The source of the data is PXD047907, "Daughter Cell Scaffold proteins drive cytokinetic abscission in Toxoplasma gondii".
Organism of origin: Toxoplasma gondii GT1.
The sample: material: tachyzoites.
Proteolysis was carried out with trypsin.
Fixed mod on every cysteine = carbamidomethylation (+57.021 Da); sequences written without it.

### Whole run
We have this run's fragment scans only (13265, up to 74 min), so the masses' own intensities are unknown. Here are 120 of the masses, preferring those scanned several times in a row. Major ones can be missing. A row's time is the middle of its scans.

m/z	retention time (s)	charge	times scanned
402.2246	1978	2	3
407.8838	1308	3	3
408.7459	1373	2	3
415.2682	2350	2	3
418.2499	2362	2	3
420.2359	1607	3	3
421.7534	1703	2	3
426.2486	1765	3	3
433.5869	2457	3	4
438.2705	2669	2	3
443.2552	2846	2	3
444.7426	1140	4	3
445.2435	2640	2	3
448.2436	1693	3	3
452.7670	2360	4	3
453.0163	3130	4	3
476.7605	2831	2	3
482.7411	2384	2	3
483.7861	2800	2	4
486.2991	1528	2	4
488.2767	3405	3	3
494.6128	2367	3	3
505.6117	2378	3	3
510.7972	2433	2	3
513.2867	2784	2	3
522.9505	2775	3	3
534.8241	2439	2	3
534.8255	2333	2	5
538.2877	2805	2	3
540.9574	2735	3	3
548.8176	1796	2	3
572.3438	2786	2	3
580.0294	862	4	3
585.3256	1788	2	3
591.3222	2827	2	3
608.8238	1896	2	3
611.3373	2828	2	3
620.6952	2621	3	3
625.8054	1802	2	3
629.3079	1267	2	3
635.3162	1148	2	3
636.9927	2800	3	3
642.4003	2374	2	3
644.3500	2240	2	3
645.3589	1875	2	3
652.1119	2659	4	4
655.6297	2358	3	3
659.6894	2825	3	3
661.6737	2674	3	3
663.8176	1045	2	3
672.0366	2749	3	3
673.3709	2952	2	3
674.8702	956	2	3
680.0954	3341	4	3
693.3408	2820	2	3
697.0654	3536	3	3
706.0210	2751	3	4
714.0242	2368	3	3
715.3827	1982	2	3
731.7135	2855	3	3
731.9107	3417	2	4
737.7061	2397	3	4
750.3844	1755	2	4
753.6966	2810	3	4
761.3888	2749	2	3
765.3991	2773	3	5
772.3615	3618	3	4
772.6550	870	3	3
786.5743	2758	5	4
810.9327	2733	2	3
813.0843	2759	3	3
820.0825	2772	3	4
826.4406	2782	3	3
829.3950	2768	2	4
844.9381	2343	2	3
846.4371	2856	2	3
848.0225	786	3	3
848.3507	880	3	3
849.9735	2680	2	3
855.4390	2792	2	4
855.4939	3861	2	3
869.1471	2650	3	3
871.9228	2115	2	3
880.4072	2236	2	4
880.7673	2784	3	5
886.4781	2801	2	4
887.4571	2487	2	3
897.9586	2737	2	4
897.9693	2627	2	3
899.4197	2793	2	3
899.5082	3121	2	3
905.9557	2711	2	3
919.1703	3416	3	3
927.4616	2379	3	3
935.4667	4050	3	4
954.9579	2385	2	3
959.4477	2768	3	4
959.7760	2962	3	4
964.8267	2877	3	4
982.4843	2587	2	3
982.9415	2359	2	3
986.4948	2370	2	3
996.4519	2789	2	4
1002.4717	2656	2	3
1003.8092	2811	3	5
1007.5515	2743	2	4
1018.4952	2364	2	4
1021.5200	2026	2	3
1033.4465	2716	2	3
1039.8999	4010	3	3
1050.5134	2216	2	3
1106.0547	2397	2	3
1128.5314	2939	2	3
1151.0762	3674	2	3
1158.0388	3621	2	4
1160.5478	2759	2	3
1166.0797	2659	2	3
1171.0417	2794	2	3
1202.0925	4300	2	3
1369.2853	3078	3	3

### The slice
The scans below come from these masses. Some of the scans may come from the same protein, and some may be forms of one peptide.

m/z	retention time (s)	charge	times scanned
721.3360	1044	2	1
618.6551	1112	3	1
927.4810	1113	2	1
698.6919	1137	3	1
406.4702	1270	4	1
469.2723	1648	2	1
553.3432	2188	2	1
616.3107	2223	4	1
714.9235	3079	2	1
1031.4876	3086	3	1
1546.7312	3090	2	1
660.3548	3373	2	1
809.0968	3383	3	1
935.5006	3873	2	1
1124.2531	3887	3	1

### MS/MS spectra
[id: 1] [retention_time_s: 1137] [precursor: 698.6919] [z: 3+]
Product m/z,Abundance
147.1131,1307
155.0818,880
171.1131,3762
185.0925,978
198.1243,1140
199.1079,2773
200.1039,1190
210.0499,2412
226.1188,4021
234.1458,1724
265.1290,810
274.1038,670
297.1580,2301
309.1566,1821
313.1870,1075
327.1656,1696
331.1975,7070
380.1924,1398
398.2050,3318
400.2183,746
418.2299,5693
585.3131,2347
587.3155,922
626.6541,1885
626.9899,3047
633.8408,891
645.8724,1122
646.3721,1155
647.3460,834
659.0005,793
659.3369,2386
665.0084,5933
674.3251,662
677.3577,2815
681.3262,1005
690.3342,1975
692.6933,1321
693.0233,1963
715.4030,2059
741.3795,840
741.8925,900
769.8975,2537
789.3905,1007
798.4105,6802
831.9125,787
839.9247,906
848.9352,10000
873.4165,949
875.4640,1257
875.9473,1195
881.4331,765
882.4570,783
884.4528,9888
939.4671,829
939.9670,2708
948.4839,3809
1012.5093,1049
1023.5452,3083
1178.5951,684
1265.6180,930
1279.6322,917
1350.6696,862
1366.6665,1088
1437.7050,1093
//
Top candidate: TPQATGGQSSRPPNPTVSPSK, confident, 99%
Fragment matches: [(147.1131, "y1"), (171.1131, "a2"), (185.0925, "internal SP"), (198.1243, "internal PQ-CO"), (199.1079, "b2"), (200.1039, "internal QA"), (226.1188, "internal PQ"), (234.1458, "y2"), (297.1580, "internal PQA"), (309.1566, "b3-H2O"), (313.1870, "y3-H2O"), (327.1656, "b3"), (331.1975, "y3"), (380.1924, "b4-H2O"), (398.2050, "b4"), (400.2183, "y4-H2O"), (418.2299, "y4"), (633.8408, "y12²⁺"), (665.0084, "y20³⁺"), (677.3577, "y13²⁺"), (681.3262, "b14-H2O²⁺"), (690.3342, "b14²⁺"), (692.6933, "precursor-H2O³⁺"), (693.0233, "precursor-NH3³⁺"), (715.4030, "y7"), (741.3795, "y14²⁺"), (769.8975, "y15²⁺"), (789.3905, "b16²⁺"), (798.4105, "y16²⁺"), (839.9247, "y17-H2O²⁺"), (848.9352, "y17²⁺"), (875.9473, "y18-NH3²⁺"), (884.4528, "y18²⁺"), (939.4671, "y19-H2O²⁺"), (939.9670, "y19-NH3²⁺"), (948.4839, "y19²⁺"), (1023.5452, "y10"), (1265.6180, "b13")]

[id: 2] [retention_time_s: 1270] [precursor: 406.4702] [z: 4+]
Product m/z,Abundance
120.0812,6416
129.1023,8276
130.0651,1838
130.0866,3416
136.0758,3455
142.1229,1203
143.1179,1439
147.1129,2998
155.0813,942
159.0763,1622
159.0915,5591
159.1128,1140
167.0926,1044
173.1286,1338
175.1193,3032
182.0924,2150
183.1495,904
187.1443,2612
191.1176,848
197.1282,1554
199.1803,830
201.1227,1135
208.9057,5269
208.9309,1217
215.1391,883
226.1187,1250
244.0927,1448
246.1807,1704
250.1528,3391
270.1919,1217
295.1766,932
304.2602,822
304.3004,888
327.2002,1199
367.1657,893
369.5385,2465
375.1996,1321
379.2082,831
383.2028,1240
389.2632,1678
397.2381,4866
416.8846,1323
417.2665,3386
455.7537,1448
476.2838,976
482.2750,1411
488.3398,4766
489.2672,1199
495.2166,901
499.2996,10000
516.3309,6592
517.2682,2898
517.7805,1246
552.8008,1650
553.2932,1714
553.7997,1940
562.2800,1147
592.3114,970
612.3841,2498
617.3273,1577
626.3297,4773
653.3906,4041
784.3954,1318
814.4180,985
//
Top candidate: RLFVHWASHNEVK, confident, 99%
Fragment matches: [(120.0812, "F immonium"), (129.1023, "y1-H2O"), (130.0866, "y1-NH3"), (147.1129, "y1"), (159.0763, "internal AS"), (159.0915, "W immonium"), (244.0927, "internal NE"), (246.1807, "y2"), (250.1528, "b4-NH3²⁺"), (270.1919, "b2"), (327.2002, "b5²⁺"), (389.2632, "a3"), (416.8846, "b10³⁺"), (417.2665, "b3"), (455.7537, "b7²⁺"), (489.2672, "y4"), (499.2996, "b4-NH3"), (516.3309, "b4"), (626.3297, "y5"), (653.3906, "b5"), (784.3954, "y7")]

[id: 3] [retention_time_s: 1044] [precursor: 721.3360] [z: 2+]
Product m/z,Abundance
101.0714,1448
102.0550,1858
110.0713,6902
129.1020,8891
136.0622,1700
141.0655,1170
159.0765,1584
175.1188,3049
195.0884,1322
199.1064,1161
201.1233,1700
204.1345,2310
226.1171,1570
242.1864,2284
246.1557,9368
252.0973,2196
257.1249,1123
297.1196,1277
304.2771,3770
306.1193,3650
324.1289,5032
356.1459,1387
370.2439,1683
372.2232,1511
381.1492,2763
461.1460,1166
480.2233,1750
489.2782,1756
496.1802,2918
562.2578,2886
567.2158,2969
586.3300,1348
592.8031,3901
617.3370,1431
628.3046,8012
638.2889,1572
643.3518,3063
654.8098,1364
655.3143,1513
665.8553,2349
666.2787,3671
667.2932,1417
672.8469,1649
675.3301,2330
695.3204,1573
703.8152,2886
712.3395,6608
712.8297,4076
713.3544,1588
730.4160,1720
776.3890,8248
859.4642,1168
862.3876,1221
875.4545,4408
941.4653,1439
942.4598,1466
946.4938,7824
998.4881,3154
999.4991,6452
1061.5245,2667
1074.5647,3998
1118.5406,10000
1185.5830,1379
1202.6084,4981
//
Top candidate: GEHGDAVTISNDAR, confident, 99%
Fragment matches: [(102.0550, "E immonium"), (110.0713, "H immonium"), (159.0765, "a2"), (175.1188, "y1"), (195.0884, "internal HG"), (201.1233, "internal VT"), (246.1557, "y2"), (306.1193, "b3-H2O"), (324.1289, "b3"), (381.1492, "b4"), (496.1802, "b5"), (562.2578, "y5"), (567.2158, "b6"), (628.3046, "y12²⁺"), (638.2889, "a7"), (666.2787, "b7"), (712.8297, "precursor-NH3²⁺"), (776.3890, "y7"), (875.4545, "y8"), (946.4938, "y9"), (1061.5245, "y10"), (1118.5406, "y11")]

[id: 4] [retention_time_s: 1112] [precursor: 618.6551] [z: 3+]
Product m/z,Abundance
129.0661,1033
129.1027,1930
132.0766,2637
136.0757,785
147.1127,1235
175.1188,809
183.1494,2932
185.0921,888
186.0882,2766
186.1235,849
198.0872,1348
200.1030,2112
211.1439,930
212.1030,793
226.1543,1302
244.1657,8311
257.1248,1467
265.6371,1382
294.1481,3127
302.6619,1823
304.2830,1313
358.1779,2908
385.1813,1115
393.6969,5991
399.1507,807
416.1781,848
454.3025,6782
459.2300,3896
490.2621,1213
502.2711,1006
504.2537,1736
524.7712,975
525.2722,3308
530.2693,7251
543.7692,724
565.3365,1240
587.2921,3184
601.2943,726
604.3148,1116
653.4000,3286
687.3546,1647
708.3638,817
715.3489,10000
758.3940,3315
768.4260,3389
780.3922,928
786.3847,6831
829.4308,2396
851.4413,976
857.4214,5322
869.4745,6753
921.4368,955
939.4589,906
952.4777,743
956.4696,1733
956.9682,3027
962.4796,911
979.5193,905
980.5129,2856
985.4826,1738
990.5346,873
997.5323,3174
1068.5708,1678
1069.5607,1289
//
Top candidate: RGSSAAGQAAQTDAQPLPK, confident, 99%
Fragment matches: [(129.0661, "internal AG"), (129.1027, "y1-H2O"), (147.1127, "y1"), (183.1494, "internal PL-CO"), (186.0882, "b4-NH3²⁺"), (200.1030, "internal QA"), (211.1439, "internal PL"), (226.1543, "y2-H2O"), (244.1657, "y2"), (257.1248, "b6-NH3²⁺"), (265.6371, "b6²⁺"), (294.1481, "b7²⁺"), (358.1779, "b8²⁺"), (385.1813, "b9-NH3²⁺"), (393.6969, "b9²⁺"), (416.1781, "internal AQTD"), (454.3025, "y4"), (459.2300, "b5"), (490.2621, "y9-H2O²⁺"), (502.2711, "a6"), (530.2693, "b6"), (543.7692, "b12²⁺"), (565.3365, "y5-NH3"), (587.2921, "b7"), (653.4000, "y6"), (687.3546, "a8"), (715.3489, "b8"), (758.3940, "a9"), (768.4260, "y7"), (786.3847, "b9"), (829.4308, "a10"), (857.4214, "b10"), (869.4745, "y8"), (979.5193, "y9-H2O"), (980.5129, "y9-NH3"), (985.4826, "b11"), (997.5323, "y9"), (1068.5708, "y10")]

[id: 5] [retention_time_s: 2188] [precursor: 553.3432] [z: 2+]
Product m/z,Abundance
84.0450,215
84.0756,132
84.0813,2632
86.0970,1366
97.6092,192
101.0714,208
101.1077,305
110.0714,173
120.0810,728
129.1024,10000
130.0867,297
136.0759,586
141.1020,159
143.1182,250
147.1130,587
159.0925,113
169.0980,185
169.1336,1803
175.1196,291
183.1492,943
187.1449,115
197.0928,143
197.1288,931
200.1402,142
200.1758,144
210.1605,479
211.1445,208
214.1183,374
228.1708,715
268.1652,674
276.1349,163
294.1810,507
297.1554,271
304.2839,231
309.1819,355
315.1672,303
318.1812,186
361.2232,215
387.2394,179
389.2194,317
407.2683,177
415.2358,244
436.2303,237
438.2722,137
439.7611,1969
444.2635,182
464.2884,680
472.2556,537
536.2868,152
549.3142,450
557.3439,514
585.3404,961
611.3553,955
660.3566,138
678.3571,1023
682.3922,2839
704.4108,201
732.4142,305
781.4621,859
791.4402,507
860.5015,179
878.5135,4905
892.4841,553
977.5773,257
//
Top candidate: KVPVAFGLFK, confident, 99%
Fragment matches: [(84.0813, "K-NH3 immonium"), (86.0970, "L/I immonium"), (101.1077, "a1"), (120.0810, "F immonium"), (129.1024, "y1-H2O"), (130.0867, "y1-NH3"), (147.1130, "y1"), (200.1758, "a2"), (210.1605, "b2-H2O"), (211.1445, "b2-NH3"), (228.1708, "b2"), (268.1652, "internal PVA"), (276.1349, "internal AFG"), (294.1810, "y2"), (318.1812, "internal VAF"), (389.2194, "internal AFGL"), (407.2683, "y3"), (415.2358, "internal PVAF"), (439.7611, "y8²⁺"), (464.2884, "y4"), (472.2556, "internal PVAFG"), (585.3404, "internal PVAFGL"), (611.3553, "y5"), (682.3922, "y6"), (781.4621, "y7"), (878.5135, "y8"), (977.5773, "y9")]

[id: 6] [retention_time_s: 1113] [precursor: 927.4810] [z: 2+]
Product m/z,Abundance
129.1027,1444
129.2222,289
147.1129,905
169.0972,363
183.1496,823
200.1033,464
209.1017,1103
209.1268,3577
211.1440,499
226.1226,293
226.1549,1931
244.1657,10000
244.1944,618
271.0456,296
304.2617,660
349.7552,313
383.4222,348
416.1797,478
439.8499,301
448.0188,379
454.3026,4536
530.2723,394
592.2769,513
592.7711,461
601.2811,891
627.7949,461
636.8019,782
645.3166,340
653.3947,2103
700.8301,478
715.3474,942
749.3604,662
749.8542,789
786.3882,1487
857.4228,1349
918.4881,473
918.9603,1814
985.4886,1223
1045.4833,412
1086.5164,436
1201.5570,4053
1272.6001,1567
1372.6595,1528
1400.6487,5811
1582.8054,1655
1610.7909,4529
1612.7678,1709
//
Same neutral mass as scan 4, in a different charge state and at about the same time. The peaks in common include that scan's b8, b9, b10, b11, y1, y2, y4 and y6.
Top candidate: RGSSAAGQAAQTDAQPLPK, confident, 99%
Fragment matches: [(129.1027, "y1-H2O"), (147.1129, "y1"), (183.1496, "internal PL-CO"), (200.1033, "internal QA"), (211.1440, "internal PL"), (226.1549, "y2-H2O"), (244.1657, "y2"), (416.1797, "internal AQTD"), (454.3026, "y4"), (530.2723, "b6"), (592.2769, "b13-H2O²⁺"), (592.7711, "b13-NH3²⁺"), (601.2811, "b13²⁺"), (627.7949, "b14-H2O²⁺"), (636.8019, "b14²⁺"), (653.3947, "y6"), (700.8301, "b15²⁺"), (715.3474, "b8"), (749.3604, "b16²⁺"), (786.3882, "b9"), (857.4228, "b10"), (918.9603, "precursor-NH3²⁺"), (985.4886, "b11"), (1086.5164, "b12"), (1201.5570, "b13"), (1272.6001, "b14"), (1372.6595, "a15"), (1400.6487, "b15"), (1610.7909, "b17")]

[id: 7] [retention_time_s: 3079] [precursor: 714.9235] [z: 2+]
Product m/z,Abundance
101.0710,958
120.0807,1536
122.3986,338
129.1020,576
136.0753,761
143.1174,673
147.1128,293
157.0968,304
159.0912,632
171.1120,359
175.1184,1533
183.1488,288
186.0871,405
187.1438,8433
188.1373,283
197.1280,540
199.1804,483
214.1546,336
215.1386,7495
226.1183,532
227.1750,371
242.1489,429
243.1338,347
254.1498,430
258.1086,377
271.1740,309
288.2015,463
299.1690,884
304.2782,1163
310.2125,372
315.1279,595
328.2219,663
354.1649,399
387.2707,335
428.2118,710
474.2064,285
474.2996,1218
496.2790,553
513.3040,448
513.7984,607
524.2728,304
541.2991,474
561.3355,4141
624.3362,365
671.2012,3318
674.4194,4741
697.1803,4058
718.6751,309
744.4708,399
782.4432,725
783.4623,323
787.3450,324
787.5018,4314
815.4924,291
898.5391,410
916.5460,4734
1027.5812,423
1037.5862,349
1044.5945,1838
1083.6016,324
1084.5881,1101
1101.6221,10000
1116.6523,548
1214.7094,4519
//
Top candidate: TLLGQELLSSVIR, confident, 99%
Fragment matches: [(101.0710, "Q immonium"), (143.1174, "internal LG-CO"), (171.1120, "internal LG"), (175.1184, "y1"), (186.0871, "internal GQ"), (187.1438, "a2"), (197.1280, "b2-H2O"), (199.1804, "internal LL-CO"), (215.1386, "b2"), (227.1750, "internal LL"), (243.1338, "internal EL"), (258.1086, "internal QE"), (271.1740, "y2-NH3"), (288.2015, "y2"), (299.1690, "internal LGQ"), (310.2125, "b3-H2O"), (315.1279, "internal GQE"), (328.2219, "b3"), (387.2707, "y3"), (428.2118, "internal LGQE"), (474.2996, "y4"), (496.2790, "b5-NH3"), (513.3040, "b5"), (513.7984, "y9-H2O²⁺"), (561.3355, "y5"), (624.3362, "b6-H2O"), (674.4194, "y6"), (787.5018, "y7"), (898.5391, "y8-H2O"), (916.5460, "y8"), (1027.5812, "y9-NH3"), (1044.5945, "y9"), (1083.6016, "y10-H2O"), (1084.5881, "y10-NH3"), (1101.6221, "y10"), (1214.7094, "y11")]

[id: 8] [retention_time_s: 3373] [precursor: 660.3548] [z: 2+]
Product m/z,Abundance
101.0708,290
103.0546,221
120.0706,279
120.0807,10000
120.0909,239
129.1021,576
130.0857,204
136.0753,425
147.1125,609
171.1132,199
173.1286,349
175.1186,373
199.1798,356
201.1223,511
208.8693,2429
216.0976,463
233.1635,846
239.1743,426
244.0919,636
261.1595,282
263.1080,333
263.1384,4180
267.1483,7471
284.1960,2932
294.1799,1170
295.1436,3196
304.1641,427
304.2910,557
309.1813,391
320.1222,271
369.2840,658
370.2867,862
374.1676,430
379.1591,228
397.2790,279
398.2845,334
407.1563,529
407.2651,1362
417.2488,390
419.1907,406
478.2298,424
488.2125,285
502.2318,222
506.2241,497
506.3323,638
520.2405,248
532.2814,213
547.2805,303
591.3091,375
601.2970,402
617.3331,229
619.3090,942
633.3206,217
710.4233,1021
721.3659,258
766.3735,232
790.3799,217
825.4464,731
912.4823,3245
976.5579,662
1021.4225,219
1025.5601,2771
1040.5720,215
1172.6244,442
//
Top candidate: FFLSDGFVLFK, confident, 99%
Fragment matches: [(120.0807, "F immonium"), (129.1021, "y1-H2O"), (130.0857, "y1-NH3"), (147.1125, "y1"), (173.1286, "internal LS-CO"), (201.1223, "internal LS"), (233.1635, "internal FL-CO"), (261.1595, "internal FL"), (267.1483, "a2"), (294.1799, "y2"), (295.1436, "b2"), (304.1641, "internal GFV"), (320.1222, "internal DGF"), (407.1563, "internal SDGF"), (407.2651, "y3"), (417.2488, "internal GFVL"), (419.1907, "internal DGFV"), (506.3323, "y4"), (710.4233, "y6"), (825.4464, "y7"), (912.4823, "y8"), (1025.5601, "y9"), (1172.6244, "y10")]

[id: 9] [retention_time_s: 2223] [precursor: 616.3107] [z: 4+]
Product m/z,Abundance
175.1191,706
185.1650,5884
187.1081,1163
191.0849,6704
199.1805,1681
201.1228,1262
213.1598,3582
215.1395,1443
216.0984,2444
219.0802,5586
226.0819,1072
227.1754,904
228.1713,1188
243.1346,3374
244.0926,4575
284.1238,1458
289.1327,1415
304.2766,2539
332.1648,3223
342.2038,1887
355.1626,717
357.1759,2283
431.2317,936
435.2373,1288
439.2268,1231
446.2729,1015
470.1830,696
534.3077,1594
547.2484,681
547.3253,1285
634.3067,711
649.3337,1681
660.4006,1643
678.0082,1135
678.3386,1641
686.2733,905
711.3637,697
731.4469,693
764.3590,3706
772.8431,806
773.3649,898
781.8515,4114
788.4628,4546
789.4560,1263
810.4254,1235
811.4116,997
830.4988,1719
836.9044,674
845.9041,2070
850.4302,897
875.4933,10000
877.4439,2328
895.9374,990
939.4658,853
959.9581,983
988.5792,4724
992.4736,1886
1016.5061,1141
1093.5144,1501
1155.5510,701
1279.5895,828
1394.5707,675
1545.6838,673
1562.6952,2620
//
Top candidate: SMLVIEVKPADADTDLDDVCKK, confident, 99%
Fragment matches: [(191.0849, "a2"), (219.0802, "b2"), (284.1238, "internal PAD"), (332.1648, "b3"), (342.2038, "internal VIE"), (355.1626, "internal PADA"), (431.2317, "b4"), (435.2373, "y3"), (439.2268, "y7²⁺"), (534.3077, "y4"), (649.3337, "y5"), (678.0082, "y18³⁺"), (678.3386, "y18³⁺ iso1"), (764.3590, "y6"), (772.8431, "y14-H2O²⁺"), (781.8515, "y14²⁺"), (836.9044, "y15-H2O²⁺"), (845.9041, "y15²⁺"), (877.4439, "y7"), (959.9581, "y17²⁺"), (992.4736, "y8"), (1016.5061, "y18²⁺"), (1093.5144, "y9"), (1279.5895, "y11"), (1545.6838, "y14-NH3"), (1562.6952, "y14")]

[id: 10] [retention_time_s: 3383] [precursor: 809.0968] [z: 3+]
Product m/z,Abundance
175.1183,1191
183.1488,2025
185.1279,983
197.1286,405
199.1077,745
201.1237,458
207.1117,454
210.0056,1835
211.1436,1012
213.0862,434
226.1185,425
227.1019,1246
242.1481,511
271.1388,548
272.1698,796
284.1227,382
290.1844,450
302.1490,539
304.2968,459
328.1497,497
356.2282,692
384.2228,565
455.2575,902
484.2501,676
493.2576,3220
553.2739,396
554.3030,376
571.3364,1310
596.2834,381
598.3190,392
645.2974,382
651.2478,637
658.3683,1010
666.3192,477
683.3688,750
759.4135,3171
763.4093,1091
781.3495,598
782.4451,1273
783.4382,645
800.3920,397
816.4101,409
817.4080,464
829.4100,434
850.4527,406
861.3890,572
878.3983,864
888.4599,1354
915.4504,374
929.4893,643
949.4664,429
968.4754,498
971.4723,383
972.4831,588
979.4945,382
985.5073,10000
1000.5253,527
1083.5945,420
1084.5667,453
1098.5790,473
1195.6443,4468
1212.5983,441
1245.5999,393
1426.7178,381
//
Top candidate: ALAGAALDVFATEPLPETSPLWR, confident, 99%
Fragment matches: [(175.1183, "y1"), (183.1488, "internal PL-CO"), (185.1279, "b2"), (199.1077, "internal EP-CO"), (211.1436, "internal PL"), (227.1019, "internal EP"), (242.1481, "internal LAG"), (271.1388, "internal AGAA"), (328.1497, "internal TEP"), (356.2282, "a5"), (384.2228, "b5"), (455.2575, "b6"), (484.2501, "y8-H2O²⁺"), (493.2576, "y8²⁺"), (554.3030, "y4-NH3"), (571.3364, "y4"), (598.3190, "y10²⁺"), (658.3683, "y5"), (683.3688, "b8"), (759.4135, "y6"), (782.4451, "b9"), (888.4599, "y7"), (929.4893, "y16²⁺"), (968.4754, "y8-NH3"), (985.5073, "y8"), (1083.5945, "b12-H2O"), (1098.5790, "y9"), (1195.6443, "y10")]

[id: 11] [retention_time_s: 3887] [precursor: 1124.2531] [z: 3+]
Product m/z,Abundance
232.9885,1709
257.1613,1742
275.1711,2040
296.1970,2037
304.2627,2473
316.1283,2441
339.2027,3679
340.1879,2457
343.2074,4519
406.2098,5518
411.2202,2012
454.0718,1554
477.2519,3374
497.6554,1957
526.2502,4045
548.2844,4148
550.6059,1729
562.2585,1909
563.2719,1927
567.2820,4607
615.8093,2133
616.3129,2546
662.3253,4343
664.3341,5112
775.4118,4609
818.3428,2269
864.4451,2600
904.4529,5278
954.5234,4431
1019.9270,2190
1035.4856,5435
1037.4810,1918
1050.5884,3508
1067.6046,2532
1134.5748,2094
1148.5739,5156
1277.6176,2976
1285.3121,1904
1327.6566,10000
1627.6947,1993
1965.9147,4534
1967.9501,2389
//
Top candidate: VTLLQNDGILPQLPLEADYELMELNAAMQK, probable, 90%
Fragment matches: [(257.1613, "y2-H2O"), (275.1711, "y2"), (296.1970, "b3-H2O"), (339.2027, "internal LPQ"), (340.1879, "internal PLE"), (406.2098, "y3"), (411.2202, "internal PLEA"), (477.2519, "y4"), (526.2502, "internal PLEAD"), (548.2844, "y5"), (662.3253, "y6"), (775.4118, "y7"), (904.4529, "y8"), (954.5234, "b9"), (1035.4856, "y9"), (1050.5884, "b10-NH3"), (1067.6046, "b10"), (1148.5739, "y10"), (1277.6176, "y11"), (1965.9147, "y17")]

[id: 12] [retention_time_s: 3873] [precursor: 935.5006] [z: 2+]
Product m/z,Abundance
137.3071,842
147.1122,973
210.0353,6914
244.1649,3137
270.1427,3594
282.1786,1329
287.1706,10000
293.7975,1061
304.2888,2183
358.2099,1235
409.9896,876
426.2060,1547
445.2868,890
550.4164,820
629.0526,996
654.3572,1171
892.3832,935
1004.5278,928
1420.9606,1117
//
Top candidate: none found

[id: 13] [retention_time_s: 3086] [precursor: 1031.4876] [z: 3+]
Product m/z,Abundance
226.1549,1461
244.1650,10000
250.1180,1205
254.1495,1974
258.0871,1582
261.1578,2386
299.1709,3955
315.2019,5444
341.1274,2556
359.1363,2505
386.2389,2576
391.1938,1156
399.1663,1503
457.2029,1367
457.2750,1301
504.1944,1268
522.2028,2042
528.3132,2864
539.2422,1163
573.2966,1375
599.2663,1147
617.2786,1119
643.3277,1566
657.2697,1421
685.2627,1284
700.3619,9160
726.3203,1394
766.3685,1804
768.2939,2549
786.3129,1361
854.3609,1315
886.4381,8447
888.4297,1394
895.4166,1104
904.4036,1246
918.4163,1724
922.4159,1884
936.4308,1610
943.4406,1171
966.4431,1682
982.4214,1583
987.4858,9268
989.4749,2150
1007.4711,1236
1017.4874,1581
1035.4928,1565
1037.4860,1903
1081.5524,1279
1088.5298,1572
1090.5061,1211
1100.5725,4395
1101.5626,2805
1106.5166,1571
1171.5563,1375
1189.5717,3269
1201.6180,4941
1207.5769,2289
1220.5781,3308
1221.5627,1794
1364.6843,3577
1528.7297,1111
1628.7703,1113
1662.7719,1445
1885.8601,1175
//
Top candidate: VTAFATSDELATPCTYYTLTWGDAAAAPK, confident, 99%
Fragment matches: [(226.1549, "y2-H2O"), (244.1650, "y2"), (254.1495, "b3-H2O"), (315.2019, "y3"), (341.1274, "internal TPC-H2O"), (359.1363, "internal TPC"), (386.2389, "y4"), (391.1938, "internal TAFA"), (457.2750, "y5"), (522.2028, "internal PCTY"), (528.3132, "y6"), (573.2966, "b6-H2O"), (685.2627, "internal PCTYY"), (700.3619, "y8"), (786.3129, "internal PCTYYT"), (886.4381, "y9"), (904.4036, "b9-H2O"), (922.4159, "b9"), (943.4406, "y17²⁺"), (987.4858, "y10"), (1017.4874, "b10-H2O"), (1035.4928, "b10"), (1088.5298, "b11-H2O"), (1100.5725, "y11"), (1189.5717, "b12-H2O"), (1201.6180, "y12"), (1207.5769, "b12"), (1364.6843, "y13"), (1885.8601, "y17")]

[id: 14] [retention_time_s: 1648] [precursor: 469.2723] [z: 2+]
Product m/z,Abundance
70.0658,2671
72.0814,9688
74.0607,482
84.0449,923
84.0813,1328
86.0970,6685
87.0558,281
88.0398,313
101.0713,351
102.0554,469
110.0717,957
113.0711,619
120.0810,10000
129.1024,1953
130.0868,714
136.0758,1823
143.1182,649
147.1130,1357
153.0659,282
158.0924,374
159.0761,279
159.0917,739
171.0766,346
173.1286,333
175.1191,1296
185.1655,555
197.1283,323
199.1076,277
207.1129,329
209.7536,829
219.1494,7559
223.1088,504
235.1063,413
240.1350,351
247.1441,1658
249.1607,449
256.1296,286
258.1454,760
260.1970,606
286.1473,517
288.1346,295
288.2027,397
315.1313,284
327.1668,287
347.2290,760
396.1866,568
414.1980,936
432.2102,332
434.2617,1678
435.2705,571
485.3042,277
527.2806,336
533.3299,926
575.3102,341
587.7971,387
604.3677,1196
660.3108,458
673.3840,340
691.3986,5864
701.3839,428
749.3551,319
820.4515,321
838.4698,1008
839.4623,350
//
Top candidate: VFSAVSSIK, confident, 99%
Fragment matches: [(72.0814, "V immonium"), (84.0813, "K-NH3 immonium"), (86.0970, "L/I immonium"), (120.0810, "F immonium"), (129.1024, "y1-H2O"), (130.0868, "y1-NH3"), (147.1130, "y1"), (159.0761, "internal SA"), (207.1129, "internal FS-CO"), (219.1494, "a2"), (235.1063, "internal FS"), (240.1350, "internal SAV-H2O"), (247.1441, "b2"), (258.1454, "internal SAV"), (260.1970, "y2"), (347.2290, "y3"), (434.2617, "y4"), (533.3299, "y5"), (604.3677, "y6"), (673.3840, "y7-H2O"), (691.3986, "y7"), (820.4515, "y8-H2O"), (838.4698, "y8")]

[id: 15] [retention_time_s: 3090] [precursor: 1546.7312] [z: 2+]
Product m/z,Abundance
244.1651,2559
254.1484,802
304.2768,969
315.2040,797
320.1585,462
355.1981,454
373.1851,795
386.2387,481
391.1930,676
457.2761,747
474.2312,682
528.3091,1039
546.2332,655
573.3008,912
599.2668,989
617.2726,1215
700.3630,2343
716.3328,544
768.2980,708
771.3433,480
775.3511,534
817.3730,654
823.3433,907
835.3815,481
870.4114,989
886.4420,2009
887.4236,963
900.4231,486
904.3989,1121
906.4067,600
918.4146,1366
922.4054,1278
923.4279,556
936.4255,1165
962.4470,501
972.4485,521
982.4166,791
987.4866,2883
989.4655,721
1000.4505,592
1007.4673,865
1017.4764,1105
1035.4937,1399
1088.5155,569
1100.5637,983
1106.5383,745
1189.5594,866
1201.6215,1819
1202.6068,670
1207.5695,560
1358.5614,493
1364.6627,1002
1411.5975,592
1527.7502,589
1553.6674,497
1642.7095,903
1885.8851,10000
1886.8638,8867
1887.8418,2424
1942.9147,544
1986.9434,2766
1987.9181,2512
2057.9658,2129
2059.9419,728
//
The same neutral mass as scan 13, in a different charge state and at about the same time. Recurring here: that scan's y6, y8, y9, y10, y11, y12, y13 and y17.
Top candidate: VTAFATSDELATPCTYYTLTWGDAAAAPK, confident, 99%
Fragment matches: [(244.1651, "y2"), (254.1484, "b3-H2O"), (315.2040, "y3"), (320.1585, "internal TAF"), (386.2387, "y4"), (457.2761, "y5"), (528.3091, "y6"), (573.3008, "b6-H2O"), (700.3630, "y8"), (775.3511, "b8-H2O"), (886.4420, "y9"), (904.3989, "b9-H2O"), (922.4054, "b9"), (987.4866, "y10"), (1017.4764, "b10-H2O"), (1035.4937, "b10"), (1088.5155, "b11-H2O"), (1100.5637, "y11"), (1106.5383, "b11"), (1189.5594, "b12-H2O"), (1201.6215, "y12"), (1207.5695, "b12"), (1364.6627, "y13"), (1527.7502, "y14"), (1885.8851, "y17"), (1986.9434, "y18"), (2057.9658, "y19")]

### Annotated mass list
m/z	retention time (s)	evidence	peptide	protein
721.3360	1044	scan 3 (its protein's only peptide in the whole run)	GEHGDAVTISNDAR	Phosphoglycerate kinase (S7UL61) (rests on one peptide)
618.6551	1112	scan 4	RGSSAAGQAAQTDAQPLPK	Rhoptry neck protein RON5 (A0A7J6JVV9)
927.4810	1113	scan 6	RGSSAAGQAAQTDAQPLPK	Rhoptry neck protein RON5 (A0A7J6JVV9)
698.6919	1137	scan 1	TPQATGGQSSRPPNPTVSPSK	Rhoptry neck protein RON5 (A0A7J6JVV9)
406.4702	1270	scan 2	RLFVHWASHNEVK	Rhoptry neck protein RON5 (A0A7J6JVV9)
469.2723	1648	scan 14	VFSAVSSIK	Rhoptry neck protein RON5 (A0A7J6JVV9)
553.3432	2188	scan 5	KVPVAFGLFK	EF-1 guanine nucleotide exchange domain-containing protein (A0A125YHV0)
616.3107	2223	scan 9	SMLVIEVKPADADTDLDDVCKK	EF-1 guanine nucleotide exchange domain-containing protein (A0A125YHV0)
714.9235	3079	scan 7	TLLGQELLSSVIR	Putative ATP synthase (A0A125YRE2)
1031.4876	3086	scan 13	VTAFATSDELATPCTYYTLTWGDAAAAPK	EF-1 guanine nucleotide exchange domain-containing protein (A0A125YHV0)
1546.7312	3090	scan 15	VTAFATSDELATPCTYYTLTWGDAAAAPK	EF-1 guanine nucleotide exchange domain-containing protein (A0A125YHV0)
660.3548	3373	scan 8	FFLSDGFVLFK	Putative ATP synthase (A0A125YRE2)
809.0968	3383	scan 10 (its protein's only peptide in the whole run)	ALAGAALDVFATEPLPETSPLWR	Erythronate-4-phosphate dehydrogenase domain-containing protein (S7URF8) (rests on one peptide)
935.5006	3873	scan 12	unlabelled	-
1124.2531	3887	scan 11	VTLLQNDGILPQLPLEADYELMELNAAMQK	Rhoptry neck protein RON5 (A0A7J6JVV9)

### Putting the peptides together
- Scans 1, 2, 4, 6, 11 and 14: 5 peptides of Rhoptry neck protein RON5 (TGRH88_050950, A0A7J6JVV9). These scans cover residues 276-296, 743-772, 863-875, 1299-1317 and 1382-1390 of its 1702 residues.
- Scans 5, 9, 13 and 15: 3 peptides of EF-1 guanine nucleotide exchange domain-containing protein (TGGT1_219140, A0A125YHV0). These scans cover residues 2-30, 75-96 and 113-122 of its 187 residues.
- Scans 7 and 8: 2 peptides of Putative ATP synthase (TGGT1_226000, A0A125YRE2). These scans cover residues 106-116 and 168-180 of its 183 residues.